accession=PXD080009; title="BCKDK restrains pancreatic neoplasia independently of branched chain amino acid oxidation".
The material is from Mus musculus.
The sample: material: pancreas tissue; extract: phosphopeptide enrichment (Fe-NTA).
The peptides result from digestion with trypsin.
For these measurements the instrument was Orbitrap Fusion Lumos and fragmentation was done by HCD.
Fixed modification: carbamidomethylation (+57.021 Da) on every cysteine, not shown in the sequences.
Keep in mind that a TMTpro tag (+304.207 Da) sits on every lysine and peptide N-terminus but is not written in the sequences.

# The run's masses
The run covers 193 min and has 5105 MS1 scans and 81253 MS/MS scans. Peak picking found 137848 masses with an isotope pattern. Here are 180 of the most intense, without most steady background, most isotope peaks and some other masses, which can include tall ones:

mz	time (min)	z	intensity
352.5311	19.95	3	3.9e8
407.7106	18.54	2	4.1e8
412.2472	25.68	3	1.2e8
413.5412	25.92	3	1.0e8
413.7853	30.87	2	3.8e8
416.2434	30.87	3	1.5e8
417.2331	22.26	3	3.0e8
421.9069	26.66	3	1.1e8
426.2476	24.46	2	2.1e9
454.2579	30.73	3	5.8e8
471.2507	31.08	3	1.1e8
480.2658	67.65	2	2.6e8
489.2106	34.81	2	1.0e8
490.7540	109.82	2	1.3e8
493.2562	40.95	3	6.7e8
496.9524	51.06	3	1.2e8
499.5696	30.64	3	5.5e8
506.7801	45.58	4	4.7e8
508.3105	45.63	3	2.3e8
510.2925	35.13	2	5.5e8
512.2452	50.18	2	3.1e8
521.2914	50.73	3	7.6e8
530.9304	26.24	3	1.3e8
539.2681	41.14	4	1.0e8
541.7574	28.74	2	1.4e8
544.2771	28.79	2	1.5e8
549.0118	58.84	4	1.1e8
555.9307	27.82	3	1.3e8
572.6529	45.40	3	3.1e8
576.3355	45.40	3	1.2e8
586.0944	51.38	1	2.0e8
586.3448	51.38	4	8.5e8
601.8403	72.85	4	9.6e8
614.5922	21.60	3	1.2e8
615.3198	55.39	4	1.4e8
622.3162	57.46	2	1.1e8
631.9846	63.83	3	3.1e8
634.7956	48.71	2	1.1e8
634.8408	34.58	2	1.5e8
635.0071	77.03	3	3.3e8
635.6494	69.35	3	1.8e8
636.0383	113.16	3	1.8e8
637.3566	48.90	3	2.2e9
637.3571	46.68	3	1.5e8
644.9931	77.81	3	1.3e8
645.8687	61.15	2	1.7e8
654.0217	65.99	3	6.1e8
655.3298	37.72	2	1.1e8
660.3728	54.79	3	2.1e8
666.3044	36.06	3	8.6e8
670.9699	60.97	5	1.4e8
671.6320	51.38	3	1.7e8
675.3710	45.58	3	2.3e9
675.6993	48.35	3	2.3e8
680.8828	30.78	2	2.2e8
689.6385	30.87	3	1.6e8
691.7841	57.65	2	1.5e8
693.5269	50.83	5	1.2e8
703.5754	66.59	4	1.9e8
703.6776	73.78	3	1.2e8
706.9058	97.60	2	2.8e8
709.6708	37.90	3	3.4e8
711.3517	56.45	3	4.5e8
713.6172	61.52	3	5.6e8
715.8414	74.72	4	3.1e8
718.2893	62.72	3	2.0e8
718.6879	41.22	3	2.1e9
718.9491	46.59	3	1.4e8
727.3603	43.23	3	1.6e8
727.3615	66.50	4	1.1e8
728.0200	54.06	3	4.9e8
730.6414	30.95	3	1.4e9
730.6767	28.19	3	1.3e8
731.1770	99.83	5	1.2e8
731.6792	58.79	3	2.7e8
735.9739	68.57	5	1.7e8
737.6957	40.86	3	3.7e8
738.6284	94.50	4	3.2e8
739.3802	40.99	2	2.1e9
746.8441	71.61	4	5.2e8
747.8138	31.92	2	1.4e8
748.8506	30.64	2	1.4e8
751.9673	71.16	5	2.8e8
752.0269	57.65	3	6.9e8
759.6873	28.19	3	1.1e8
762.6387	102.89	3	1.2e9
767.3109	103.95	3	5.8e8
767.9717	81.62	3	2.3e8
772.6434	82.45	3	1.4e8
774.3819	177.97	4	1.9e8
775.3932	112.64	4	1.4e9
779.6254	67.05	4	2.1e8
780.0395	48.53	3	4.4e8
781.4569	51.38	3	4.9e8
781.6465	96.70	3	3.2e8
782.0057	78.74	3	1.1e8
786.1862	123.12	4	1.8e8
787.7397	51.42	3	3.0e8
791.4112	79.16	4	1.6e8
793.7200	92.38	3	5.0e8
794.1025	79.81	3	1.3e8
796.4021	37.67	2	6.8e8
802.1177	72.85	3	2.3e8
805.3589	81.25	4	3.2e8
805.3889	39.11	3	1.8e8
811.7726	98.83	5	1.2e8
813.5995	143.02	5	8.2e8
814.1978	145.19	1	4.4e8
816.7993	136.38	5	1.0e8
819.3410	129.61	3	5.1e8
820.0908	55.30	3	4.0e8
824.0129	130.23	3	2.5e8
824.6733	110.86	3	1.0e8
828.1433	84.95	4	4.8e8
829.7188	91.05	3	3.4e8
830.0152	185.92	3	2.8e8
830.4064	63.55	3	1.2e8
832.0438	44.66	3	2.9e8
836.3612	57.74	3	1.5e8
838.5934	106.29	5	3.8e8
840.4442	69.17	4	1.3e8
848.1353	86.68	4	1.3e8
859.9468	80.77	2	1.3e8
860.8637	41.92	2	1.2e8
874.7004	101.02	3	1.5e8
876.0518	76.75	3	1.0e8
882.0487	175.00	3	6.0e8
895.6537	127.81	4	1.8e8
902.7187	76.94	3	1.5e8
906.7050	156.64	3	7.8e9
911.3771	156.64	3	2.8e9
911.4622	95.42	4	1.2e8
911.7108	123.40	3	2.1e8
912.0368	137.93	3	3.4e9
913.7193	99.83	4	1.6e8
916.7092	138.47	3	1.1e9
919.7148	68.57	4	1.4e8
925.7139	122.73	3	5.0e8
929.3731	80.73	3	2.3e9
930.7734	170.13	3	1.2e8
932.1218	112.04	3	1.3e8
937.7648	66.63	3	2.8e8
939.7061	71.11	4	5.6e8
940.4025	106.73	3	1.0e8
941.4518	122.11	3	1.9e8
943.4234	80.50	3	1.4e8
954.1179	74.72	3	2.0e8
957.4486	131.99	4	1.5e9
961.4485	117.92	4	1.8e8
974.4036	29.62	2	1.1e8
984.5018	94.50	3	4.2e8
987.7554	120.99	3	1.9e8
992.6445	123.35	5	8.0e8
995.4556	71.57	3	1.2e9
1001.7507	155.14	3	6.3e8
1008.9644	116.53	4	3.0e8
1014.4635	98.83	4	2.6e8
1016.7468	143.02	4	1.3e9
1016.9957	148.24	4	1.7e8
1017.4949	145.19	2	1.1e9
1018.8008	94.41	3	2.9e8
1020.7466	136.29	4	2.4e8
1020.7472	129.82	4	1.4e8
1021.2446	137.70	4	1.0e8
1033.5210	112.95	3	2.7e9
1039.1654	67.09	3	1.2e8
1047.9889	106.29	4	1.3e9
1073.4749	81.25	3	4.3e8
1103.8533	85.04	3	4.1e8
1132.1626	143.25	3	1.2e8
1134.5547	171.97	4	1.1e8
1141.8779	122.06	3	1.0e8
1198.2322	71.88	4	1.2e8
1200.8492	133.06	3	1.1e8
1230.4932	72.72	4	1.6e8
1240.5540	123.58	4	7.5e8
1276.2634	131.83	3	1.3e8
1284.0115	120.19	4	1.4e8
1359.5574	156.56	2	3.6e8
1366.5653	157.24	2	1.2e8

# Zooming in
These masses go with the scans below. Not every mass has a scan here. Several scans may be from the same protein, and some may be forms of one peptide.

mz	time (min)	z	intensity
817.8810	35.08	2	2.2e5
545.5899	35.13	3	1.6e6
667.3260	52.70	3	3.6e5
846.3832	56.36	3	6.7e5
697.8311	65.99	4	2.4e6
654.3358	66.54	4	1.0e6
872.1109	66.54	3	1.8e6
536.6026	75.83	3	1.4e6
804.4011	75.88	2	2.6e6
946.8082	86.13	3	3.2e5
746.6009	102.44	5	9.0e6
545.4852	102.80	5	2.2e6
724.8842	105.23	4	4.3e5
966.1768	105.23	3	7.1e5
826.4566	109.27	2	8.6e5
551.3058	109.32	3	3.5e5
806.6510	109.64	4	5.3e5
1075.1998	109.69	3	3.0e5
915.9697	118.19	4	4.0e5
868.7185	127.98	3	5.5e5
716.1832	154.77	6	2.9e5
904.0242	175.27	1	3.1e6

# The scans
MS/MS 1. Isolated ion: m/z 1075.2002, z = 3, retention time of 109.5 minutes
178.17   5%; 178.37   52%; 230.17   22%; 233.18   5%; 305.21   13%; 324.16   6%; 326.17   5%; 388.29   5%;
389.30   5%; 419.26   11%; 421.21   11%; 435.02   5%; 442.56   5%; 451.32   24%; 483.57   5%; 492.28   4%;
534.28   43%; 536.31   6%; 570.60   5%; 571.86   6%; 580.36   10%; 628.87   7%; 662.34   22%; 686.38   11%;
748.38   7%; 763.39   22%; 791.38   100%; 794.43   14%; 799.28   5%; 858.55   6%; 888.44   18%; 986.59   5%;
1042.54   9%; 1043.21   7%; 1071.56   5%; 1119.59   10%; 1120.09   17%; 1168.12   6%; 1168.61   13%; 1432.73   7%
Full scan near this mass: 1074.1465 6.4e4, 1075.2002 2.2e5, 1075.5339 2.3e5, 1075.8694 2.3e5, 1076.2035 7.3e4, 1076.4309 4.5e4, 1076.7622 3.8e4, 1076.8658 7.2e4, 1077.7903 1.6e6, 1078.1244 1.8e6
Peptide candidates:
- NDQEPPPEVLDFS(ph)DDEKEK (prob. 0.99)
Peak identities:
m/z 305.21: tag ion
m/z 324.16: internal-EPP
m/z 326.17: internal-PEV
m/z 419.26: b1
m/z 421.21: internal-EPPP
m/z 451.32: y1
m/z 534.28: b2
m/z 536.31: internal-PPEVL
m/z 580.36: y2
m/z 628.87: y5(2+)
m/z 662.34: b3
m/z 686.38: y6(2+)
m/z 763.39: a4
m/z 791.38: b4
m/z 794.43: y8-98(2+)
m/z 888.44: b5
m/z 1042.54: precursor-98(3+)
m/z 1119.59: y14-98(2+)
m/z 1120.09: y14-98(2+) isotope
m/z 1168.12: y15-98(2+)
m/z 1168.61: y15-98(2+) isotope

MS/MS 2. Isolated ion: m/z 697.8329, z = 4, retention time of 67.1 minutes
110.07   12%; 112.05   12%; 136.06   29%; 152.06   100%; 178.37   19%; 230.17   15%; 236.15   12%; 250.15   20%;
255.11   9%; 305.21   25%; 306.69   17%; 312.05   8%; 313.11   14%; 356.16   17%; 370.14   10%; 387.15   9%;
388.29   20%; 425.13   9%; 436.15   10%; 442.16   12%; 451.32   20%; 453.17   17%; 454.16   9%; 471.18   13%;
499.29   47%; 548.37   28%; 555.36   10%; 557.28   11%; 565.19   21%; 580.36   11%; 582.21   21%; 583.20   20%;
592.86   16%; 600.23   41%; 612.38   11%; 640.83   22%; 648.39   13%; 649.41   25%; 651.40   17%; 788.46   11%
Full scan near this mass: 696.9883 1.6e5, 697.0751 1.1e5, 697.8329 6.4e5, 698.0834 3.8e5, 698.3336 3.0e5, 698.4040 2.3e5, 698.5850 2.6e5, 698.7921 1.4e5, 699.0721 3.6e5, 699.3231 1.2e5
Peptide candidates:
- GHLVDDGDIS(ph)DPEEHHAEK (prob. 0.90)
Peak identities:
m/z 110.07: imm H
m/z 250.15: b2(2+)
m/z 305.21: tag ion
m/z 306.69: b3(2+)
m/z 451.32: y1
m/z 499.29: b2
m/z 557.28: b8(2+)
m/z 580.36: y2
m/z 612.38: b3
m/z 640.83: y8(2+)
m/z 651.40: y3
m/z 788.46: y4

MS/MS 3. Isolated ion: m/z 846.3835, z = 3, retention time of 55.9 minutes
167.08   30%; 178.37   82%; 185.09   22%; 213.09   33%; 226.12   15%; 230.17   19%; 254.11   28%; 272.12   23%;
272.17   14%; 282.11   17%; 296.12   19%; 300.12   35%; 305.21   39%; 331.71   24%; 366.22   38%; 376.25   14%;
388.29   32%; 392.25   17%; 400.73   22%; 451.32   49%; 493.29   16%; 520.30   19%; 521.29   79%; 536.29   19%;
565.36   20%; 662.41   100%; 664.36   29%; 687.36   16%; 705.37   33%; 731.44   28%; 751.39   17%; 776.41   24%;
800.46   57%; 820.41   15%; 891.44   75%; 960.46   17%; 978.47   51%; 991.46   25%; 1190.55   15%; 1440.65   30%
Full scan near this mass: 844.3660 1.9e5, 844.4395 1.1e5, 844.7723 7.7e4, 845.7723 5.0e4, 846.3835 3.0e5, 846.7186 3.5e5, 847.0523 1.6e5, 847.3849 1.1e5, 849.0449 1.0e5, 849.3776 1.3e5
Peptide candidates:
- SEPSADSPDSPSSCS(ph)PNK (prob. 0.90)
Peak identities:
m/z 167.08: internal-PS-18
m/z 185.09: internal-PS
m/z 213.09: internal-PD
m/z 254.11: internal-SPS-18
m/z 272.12: internal-SPS
m/z 282.11: internal-DSP-18
m/z 300.12: internal-DSP
m/z 305.21: tag ion
m/z 331.71: y3(2+)
m/z 366.22: y4-98(2+)
m/z 392.25: b1
m/z 451.32: y1
m/z 493.29: a2
m/z 521.29: b2
m/z 565.36: y2
m/z 662.41: y3
m/z 687.36: b4-18
m/z 705.37: b4
m/z 731.44: y4-98
m/z 776.41: b5
m/z 891.44: b6
m/z 960.46: b7-18
m/z 978.47: b7
m/z 1190.55: b9

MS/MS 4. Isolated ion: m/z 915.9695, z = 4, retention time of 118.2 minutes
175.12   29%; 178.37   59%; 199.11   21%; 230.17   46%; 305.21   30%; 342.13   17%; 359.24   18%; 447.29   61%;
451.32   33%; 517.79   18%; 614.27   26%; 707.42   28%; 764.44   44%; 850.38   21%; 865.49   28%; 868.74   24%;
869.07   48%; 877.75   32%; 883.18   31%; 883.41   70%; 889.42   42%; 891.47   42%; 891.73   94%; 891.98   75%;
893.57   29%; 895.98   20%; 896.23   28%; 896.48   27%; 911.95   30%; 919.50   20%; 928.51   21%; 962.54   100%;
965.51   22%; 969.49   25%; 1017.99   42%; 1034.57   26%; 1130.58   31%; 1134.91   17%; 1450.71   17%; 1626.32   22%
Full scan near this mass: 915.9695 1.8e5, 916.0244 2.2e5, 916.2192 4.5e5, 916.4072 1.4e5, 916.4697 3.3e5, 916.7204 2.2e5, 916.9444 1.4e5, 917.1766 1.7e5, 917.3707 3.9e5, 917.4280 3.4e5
Peptide candidates:
- DDNSNLGGKTDEATGKT(ph)EAYLEAIR (prob. 0.15)
- DDNSNLGGKTDEAT(ph)GKTEAYLEAIR (prob. 0.15)
- DDNSNLGGKTDEATGKTEAY(ph)LEAIR (prob. 0.10)
- DDNSNLGGKT(ph)DEATGKTEAYLEAIR (prob. 0.10)
Too few site-determining ions to place the modification firmly.
Peak identities (best match):
m/z 175.12: y1
m/z 305.21: tag ion
m/z 359.24: y3
m/z 764.44: y6
m/z 850.38: b5
m/z 891.47: precursor-98(4+)
m/z 891.73: precursor-98(4+) isotope
m/z 891.98: precursor-98(4+) 2nd isotope
m/z 919.50: y14-98(2+)

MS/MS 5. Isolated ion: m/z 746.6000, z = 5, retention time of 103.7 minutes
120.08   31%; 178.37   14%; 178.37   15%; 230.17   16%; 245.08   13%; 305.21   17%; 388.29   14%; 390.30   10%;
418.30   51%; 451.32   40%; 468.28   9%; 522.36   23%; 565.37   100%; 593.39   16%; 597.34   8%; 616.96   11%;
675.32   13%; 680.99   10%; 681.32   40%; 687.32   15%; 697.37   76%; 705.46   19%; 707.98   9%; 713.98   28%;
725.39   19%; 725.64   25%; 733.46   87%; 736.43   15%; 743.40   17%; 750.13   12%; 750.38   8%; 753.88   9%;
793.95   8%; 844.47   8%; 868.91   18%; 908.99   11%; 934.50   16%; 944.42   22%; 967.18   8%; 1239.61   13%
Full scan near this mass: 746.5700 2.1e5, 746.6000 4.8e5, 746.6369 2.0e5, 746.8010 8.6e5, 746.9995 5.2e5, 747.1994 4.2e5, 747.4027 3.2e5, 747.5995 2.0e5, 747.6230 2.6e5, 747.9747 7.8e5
Peptide candidates:
- LFPAPPEKS(ph)QEETDSTKEEAAK (prob. 0.98)
Peak identities:
m/z 120.08: imm F
m/z 305.21: tag ion
m/z 390.30: a1
m/z 418.30: b1
m/z 451.32: y1
m/z 522.36: y2
m/z 565.37: b2
m/z 593.39: y3
m/z 705.46: a4
m/z 733.46: b4
m/z 736.43: y8(2+)
m/z 793.95: y9(2+)
m/z 844.47: y10(2+)
m/z 908.99: y11(2+)

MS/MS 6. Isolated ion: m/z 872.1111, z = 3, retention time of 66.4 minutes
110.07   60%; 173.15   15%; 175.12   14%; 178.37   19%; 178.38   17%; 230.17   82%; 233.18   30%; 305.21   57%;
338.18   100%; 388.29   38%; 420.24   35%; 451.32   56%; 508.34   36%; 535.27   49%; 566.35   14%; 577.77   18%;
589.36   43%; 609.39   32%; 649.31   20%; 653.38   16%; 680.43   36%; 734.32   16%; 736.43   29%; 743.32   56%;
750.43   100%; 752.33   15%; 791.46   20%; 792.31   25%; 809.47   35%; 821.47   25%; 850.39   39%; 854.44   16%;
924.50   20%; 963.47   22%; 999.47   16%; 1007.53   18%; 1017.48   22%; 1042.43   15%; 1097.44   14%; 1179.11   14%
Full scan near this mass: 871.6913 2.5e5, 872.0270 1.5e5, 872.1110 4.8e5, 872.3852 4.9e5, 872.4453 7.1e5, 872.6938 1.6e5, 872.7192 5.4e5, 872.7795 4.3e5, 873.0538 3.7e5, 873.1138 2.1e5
Peptide candidates:
- DDNSNLGGKT(ph)DEATGK (prob. 0.99)
Peak identities:
m/z 305.21: tag ion
m/z 420.24: b1
m/z 451.32: y1
m/z 508.34: y2
m/z 535.27: b2
m/z 609.39: y3
m/z 649.31: b3
m/z 680.43: y4
m/z 791.46: y5-18
m/z 809.47: y5
m/z 850.39: b5
m/z 854.44: b11-98(2+)
m/z 924.50: y6
m/z 963.47: b6
m/z 1007.53: y7-98

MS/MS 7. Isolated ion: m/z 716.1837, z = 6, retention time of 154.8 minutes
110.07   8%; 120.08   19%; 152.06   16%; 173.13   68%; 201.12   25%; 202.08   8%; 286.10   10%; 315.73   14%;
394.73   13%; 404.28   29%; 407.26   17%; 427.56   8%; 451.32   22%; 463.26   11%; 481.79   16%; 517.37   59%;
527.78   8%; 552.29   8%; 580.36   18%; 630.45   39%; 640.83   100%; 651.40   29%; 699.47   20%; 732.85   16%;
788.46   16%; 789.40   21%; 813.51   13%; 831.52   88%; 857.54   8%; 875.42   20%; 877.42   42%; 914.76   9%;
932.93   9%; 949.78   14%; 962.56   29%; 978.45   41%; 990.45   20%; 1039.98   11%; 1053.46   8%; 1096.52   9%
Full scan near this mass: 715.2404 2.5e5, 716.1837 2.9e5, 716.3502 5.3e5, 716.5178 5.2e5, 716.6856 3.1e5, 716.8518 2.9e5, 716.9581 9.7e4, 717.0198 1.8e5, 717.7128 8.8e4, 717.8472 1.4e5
Relative to scan 2, the neutral mass is about 1503.76 Da heavier. The peaks in common include scan 2's y1, y2, y3, y4 and y8(2+).
Peptide candidates:
- VILSNMVSISSEPFGHLVDDGDIS(ph)DPEEHHAEK (prob. 0.99)
Peak identities:
m/z 110.07: imm H
m/z 120.08: imm F
m/z 173.13: internal-LS-28
m/z 201.12: internal-LS
m/z 202.08: internal-SN
m/z 394.73: y4(2+)
m/z 404.28: b1
m/z 427.56: y8(3+)
m/z 451.32: y1
m/z 463.26: y5(2+)
m/z 517.37: b2
m/z 527.78: y6(2+)
m/z 552.29: internal-PFGHL
m/z 580.36: y2
m/z 630.45: b3
m/z 640.83: y8(2+)
m/z 651.40: y3
m/z 699.47: b4-18
m/z 732.85: y10-98(2+)
m/z 788.46: y4
m/z 789.40: y11-98(2+)
m/z 813.51: b5-18
m/z 831.52: b5
m/z 875.42: y13-98(2+)
m/z 932.93: y14-98(2+)
m/z 962.56: b6
m/z 990.45: y15-98(2+)
m/z 1039.98: y16-98(2+)
m/z 1096.52: y17-98(2+)

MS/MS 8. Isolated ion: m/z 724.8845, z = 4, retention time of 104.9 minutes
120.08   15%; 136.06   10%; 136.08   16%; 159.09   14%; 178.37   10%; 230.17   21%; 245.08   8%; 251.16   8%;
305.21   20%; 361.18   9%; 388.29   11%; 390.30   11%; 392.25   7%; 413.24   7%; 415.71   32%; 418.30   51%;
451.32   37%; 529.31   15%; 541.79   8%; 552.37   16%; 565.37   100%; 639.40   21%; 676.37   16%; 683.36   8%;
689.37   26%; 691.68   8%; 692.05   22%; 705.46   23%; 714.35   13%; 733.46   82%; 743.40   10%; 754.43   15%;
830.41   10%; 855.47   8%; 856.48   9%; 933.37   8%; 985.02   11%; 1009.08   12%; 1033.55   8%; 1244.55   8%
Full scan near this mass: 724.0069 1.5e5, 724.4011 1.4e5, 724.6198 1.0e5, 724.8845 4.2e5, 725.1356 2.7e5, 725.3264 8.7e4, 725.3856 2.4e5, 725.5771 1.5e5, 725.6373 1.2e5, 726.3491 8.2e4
Compared with scan 5, this peptide measures about 832.45 Da lighter. Recurring here: that scan's b1, b2, b4 and y1.
Peptide candidates:
- LFPAPPEKS(ph)QEETDSTK (prob. 0.95)
Peak identities:
m/z 120.08: imm F
m/z 305.21: tag ion
m/z 390.30: a1
m/z 418.30: b1
m/z 451.32: y1
m/z 552.37: y2
m/z 565.37: b2
m/z 639.40: y3
m/z 705.46: a4
m/z 733.46: b4
m/z 754.43: y4
m/z 855.47: y5
m/z 985.02: y12-98(2+)
m/z 1033.55: y13-98(2+)

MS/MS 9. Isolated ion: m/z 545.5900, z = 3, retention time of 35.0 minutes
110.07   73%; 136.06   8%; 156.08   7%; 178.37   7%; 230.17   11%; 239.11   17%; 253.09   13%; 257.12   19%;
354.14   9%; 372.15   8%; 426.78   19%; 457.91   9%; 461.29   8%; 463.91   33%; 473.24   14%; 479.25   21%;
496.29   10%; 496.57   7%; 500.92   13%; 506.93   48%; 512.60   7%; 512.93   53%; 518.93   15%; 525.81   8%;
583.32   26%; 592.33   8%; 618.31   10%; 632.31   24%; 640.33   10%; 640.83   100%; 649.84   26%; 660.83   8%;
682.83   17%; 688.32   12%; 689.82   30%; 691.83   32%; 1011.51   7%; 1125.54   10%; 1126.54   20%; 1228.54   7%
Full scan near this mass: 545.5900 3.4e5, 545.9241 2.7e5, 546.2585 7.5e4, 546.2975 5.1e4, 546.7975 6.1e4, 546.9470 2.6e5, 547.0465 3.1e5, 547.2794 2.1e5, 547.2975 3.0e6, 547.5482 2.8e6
Peptide candidates:
- KDS(ph)EDDHT (prob. 0.99)
Peak identities:
m/z 110.07: imm H
m/z 239.11: y2-18
m/z 253.09: internal-DH
m/z 257.12: y2
m/z 354.14: y3-18
m/z 372.15: y3
m/z 426.78: b2(2+)
m/z 461.29: b3-98(2+)
m/z 512.93: precursor-98(3+)
m/z 525.81: b4-98(2+)
m/z 583.32: b5-98(2+)
m/z 632.31: b5(2+)
m/z 640.83: b6-98(2+)
m/z 689.82: b6(2+)

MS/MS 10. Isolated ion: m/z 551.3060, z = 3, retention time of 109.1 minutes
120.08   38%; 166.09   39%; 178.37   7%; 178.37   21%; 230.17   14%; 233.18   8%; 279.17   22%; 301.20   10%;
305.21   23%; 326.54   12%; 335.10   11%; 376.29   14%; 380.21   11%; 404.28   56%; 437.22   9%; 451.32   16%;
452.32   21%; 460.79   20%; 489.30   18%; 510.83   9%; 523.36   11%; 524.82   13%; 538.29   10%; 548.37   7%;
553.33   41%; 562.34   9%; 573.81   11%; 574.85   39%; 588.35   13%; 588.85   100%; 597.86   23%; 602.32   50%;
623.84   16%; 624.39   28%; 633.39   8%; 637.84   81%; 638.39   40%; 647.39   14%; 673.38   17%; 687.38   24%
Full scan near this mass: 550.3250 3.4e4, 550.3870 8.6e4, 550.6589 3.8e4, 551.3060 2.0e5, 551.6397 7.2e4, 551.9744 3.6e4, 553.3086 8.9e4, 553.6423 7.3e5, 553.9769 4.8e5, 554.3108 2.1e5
Peptide candidates:
- KNS(ph)GAGAVLF (prob. 0.99)
Peak identities:
m/z 120.08: imm F
m/z 166.09: y1
m/z 279.17: y2
m/z 305.21: tag ion
m/z 460.79: b3-98(2+)
m/z 489.30: b4-98(2+)
m/z 524.82: b5-98(2+)
m/z 538.29: b4(2+)
m/z 553.33: b6-98(2+)
m/z 573.81: b5(2+)
m/z 588.85: b7-98(2+)
m/z 602.32: b6(2+)
m/z 637.84: b7(2+)
m/z 638.39: b8-98(2+)
m/z 687.38: b8(2+)

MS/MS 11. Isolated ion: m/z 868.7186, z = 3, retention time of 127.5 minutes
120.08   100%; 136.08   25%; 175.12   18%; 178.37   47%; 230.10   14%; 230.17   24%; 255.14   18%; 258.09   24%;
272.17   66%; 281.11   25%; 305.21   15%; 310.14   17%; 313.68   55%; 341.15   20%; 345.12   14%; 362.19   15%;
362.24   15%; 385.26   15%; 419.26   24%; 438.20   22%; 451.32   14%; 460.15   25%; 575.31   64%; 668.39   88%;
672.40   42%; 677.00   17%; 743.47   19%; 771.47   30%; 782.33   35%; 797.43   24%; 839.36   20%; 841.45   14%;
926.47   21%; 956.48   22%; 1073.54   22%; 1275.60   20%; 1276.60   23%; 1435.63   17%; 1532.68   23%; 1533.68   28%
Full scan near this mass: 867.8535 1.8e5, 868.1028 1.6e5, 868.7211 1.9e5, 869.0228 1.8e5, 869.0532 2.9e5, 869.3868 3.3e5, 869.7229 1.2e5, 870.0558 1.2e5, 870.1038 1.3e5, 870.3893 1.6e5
Peptide candidates:
- GGSS(ph)PSQSPCSDFEEPWLPR (prob. 0.75)
- GGS(ph)SPSQSPCSDFEEPWLPR (prob. 0.20)
Too few site-determining ions to place the modification firmly.
Peak identities (best match):
m/z 120.08: imm F
m/z 175.12: y1
m/z 230.10: internal-PC-28
m/z 255.14: y2-17
m/z 258.09: internal-PC
m/z 272.17: y2
m/z 305.21: tag ion
m/z 345.12: internal-SPC
m/z 362.24: b1
m/z 385.26: y3
m/z 419.26: b2
m/z 460.15: internal-PCSD
m/z 575.31: b4-98
m/z 668.39: y5
m/z 797.43: y6
m/z 839.36: b6-18
m/z 926.47: y7
m/z 1073.54: y8
m/z 1275.60: y10
m/z 1276.60: y10 isotope
m/z 1435.63: y11
m/z 1532.68: y12
m/z 1533.68: y12 isotope

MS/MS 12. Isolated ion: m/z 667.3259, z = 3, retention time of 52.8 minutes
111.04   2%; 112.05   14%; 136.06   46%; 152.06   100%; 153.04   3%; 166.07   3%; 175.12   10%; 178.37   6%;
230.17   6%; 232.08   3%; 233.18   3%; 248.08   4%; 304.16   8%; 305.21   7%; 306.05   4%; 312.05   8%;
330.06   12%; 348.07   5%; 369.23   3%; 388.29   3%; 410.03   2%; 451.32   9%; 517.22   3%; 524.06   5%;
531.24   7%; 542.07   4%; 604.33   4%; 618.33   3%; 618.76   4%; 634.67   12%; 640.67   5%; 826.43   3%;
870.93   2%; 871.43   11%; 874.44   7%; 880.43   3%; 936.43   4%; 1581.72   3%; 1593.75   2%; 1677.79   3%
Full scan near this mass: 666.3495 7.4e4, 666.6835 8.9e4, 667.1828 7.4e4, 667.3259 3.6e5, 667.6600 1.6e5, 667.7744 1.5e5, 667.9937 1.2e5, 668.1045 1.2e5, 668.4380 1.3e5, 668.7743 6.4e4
Peptide candidates:
- KCS(ph)LSSSEEER (prob. 0.70)
- KCSLSS(ph)SEEER (prob. 0.05)
- KCSLSSS(ph)EEER (prob. 0.05)
- KCSLS(ph)SSEEER (prob. 0.05)
Too few site-determining ions to place the modification firmly.
Peak identities (best match):
m/z 175.12: y1
m/z 304.16: y2
m/z 305.21: tag ion
m/z 634.67: precursor-98(3+)
m/z 936.43: y8

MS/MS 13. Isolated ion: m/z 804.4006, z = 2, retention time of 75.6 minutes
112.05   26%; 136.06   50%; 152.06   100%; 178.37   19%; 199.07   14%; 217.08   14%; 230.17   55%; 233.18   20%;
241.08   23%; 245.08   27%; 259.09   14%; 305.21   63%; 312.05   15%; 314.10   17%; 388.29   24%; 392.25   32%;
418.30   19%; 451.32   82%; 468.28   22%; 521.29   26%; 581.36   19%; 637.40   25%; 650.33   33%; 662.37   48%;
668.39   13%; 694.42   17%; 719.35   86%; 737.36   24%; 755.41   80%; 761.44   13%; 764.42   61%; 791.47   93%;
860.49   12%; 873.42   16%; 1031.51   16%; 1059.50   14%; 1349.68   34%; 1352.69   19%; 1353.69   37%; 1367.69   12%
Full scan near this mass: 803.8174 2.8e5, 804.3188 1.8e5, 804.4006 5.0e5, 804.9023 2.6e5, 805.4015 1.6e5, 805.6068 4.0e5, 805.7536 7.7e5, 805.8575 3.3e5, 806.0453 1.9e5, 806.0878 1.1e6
Peptide candidates:
- SEES(ph)PGWK (prob. 0.99)
Peak identities:
m/z 305.21: tag ion
m/z 392.25: b1
m/z 451.32: y1
m/z 521.29: b2
m/z 637.40: y2
m/z 650.33: b3
m/z 694.42: y3
m/z 719.35: b4-98
m/z 755.41: precursor-98(2+)
m/z 791.47: y4
m/z 860.49: y5-98
m/z 873.42: b6-98
m/z 1059.50: b7-98

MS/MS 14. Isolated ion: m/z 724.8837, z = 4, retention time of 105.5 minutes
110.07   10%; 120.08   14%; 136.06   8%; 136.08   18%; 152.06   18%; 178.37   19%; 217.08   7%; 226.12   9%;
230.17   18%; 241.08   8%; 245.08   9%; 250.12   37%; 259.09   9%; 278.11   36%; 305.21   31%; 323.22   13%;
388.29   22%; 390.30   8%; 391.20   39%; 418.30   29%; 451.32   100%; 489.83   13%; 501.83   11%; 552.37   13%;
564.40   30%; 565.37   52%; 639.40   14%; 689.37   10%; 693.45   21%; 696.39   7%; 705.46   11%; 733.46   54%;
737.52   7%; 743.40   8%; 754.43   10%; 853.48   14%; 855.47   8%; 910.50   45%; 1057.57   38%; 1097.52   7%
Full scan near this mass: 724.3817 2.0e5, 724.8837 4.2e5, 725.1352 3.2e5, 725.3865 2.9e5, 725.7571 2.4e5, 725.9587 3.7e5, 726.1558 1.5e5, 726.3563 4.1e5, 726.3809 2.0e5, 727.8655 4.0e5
The same precursor as scan 8. The peaks in common include scan 8's b1, b2, b4, y1, y2, y3, y4 and y5.
Peptide candidates:
- LFPAPPEKS(ph)QEETDSTK (prob. 0.95)
Peak identities:
m/z 120.08: imm F
m/z 305.21: tag ion
m/z 390.30: a1
m/z 418.30: b1
m/z 451.32: y1
m/z 552.37: y2
m/z 565.37: b2
m/z 639.40: y3
m/z 705.46: a4
m/z 733.46: b4
m/z 754.43: y4
m/z 855.47: y5

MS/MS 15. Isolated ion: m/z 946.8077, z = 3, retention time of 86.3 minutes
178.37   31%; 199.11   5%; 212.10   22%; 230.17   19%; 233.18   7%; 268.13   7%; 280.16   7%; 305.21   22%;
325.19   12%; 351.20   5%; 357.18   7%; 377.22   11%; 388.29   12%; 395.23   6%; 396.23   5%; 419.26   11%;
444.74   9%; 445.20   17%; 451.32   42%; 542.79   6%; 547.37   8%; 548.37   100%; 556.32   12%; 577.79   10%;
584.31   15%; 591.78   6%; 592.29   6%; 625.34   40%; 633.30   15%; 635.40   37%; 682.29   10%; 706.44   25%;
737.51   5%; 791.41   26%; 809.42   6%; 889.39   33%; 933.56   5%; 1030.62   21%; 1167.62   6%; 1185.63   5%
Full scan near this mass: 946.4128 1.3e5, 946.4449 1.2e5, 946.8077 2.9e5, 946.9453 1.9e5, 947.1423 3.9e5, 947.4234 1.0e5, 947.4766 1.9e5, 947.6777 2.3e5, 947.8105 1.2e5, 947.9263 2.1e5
Peptide candidates:
- NHS(ph)PS(ph)PPVTPTSAAPNLASPK (prob. 0.95)
Peak identities:
m/z 199.11: internal-TP
m/z 212.10: internal-PN
m/z 305.21: tag ion
m/z 325.19: internal-PNL
m/z 357.18: internal-PTSA
m/z 395.23: internal-PPVT
m/z 396.23: internal-APNL
m/z 419.26: b1
m/z 445.20: b5-98(2+)
m/z 451.32: y1
m/z 548.37: y2
m/z 556.32: b2
m/z 591.78: b8-98(2+)
m/z 592.29: b8-98(2+) isotope
m/z 625.34: b3-98
m/z 635.40: y3
m/z 682.29: b9-18(2+)
m/z 706.44: y4
m/z 889.39: b5-98
m/z 933.56: y6
m/z 1030.62: y7

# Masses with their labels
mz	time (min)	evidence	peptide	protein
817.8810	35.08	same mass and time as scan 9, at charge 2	KDS(ph)EDDHT	Nhsl1
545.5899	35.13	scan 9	KDS(ph)EDDHT	Nhsl1
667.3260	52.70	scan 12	KCS(ph)LSSSEEER (site uncertain)	Nhsl1
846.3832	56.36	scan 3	SEPSADSPDSPSSCS(ph)PNK	Nhsl1
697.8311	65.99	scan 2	GHLVDDGDIS(ph)DPEEHHAEK	Eipr1
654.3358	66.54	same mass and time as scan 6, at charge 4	DDNSNLGGKT(ph)DEATGK	Scg3
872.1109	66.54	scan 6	DDNSNLGGKT(ph)DEATGK	Scg3
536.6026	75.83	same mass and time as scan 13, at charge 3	SEES(ph)PGWK	Rrp15
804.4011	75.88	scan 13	SEES(ph)PGWK	Rrp15
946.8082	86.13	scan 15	NHS(ph)PS(ph)PPVTPTSAAPNLASPK	Nhsl1
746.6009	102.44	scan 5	LFPAPPEKS(ph)QEETDSTKEEAAK	Scg3
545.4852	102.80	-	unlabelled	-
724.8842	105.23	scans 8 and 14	LFPAPPEKS(ph)QEETDSTK	Scg3
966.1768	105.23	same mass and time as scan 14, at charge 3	LFPAPPEKS(ph)QEETDSTK	Scg3
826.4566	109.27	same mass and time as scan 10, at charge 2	KNS(ph)GAGAVLF	Nhsl1
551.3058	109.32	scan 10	KNS(ph)GAGAVLF	Nhsl1
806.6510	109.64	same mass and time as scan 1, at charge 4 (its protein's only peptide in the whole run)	NDQEPPPEVLDFS(ph)DDEKEK	Naf1 (rests on one peptide)
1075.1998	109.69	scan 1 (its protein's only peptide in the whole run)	NDQEPPPEVLDFS(ph)DDEKEK	Naf1 (rests on one peptide)
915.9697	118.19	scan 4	DDNSNLGGKTDEATGKT(ph)EAYLEAIR (only a guess)	Scg3, if the peptide is right
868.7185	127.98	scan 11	GGSS(ph)PSQSPCSDFEEPWLPR (site uncertain)	Nhsl1
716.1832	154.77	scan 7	VILSNMVSISSEPFGHLVDDGDIS(ph)DPEEHHAEK	Eipr1
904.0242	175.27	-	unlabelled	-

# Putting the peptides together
- Scans 2 and 7: 2 peptides of EARP and GARP complex-interacting protein 1 (Eipr1, Q8K0G5). These scans cover residues 297-329 of its 386 residues.
- Scans 3, 9, 10, 11, 12 and 15: 6 peptides of NHS-like protein 1 (Nhsl1, Q8CAF4). These scans cover residues 160-170, 710-729, 1077-1086, 1362-1369, 1371-1391 and 1445-1462 of its 1587 residues.
- Scans 5, 6, 8 and 14: 3 peptides of Secretogranin-3 (Scg3, P47867). These scans cover residues 357-378 and 392-407 of its 471 residues. Scan 4 may belong here too.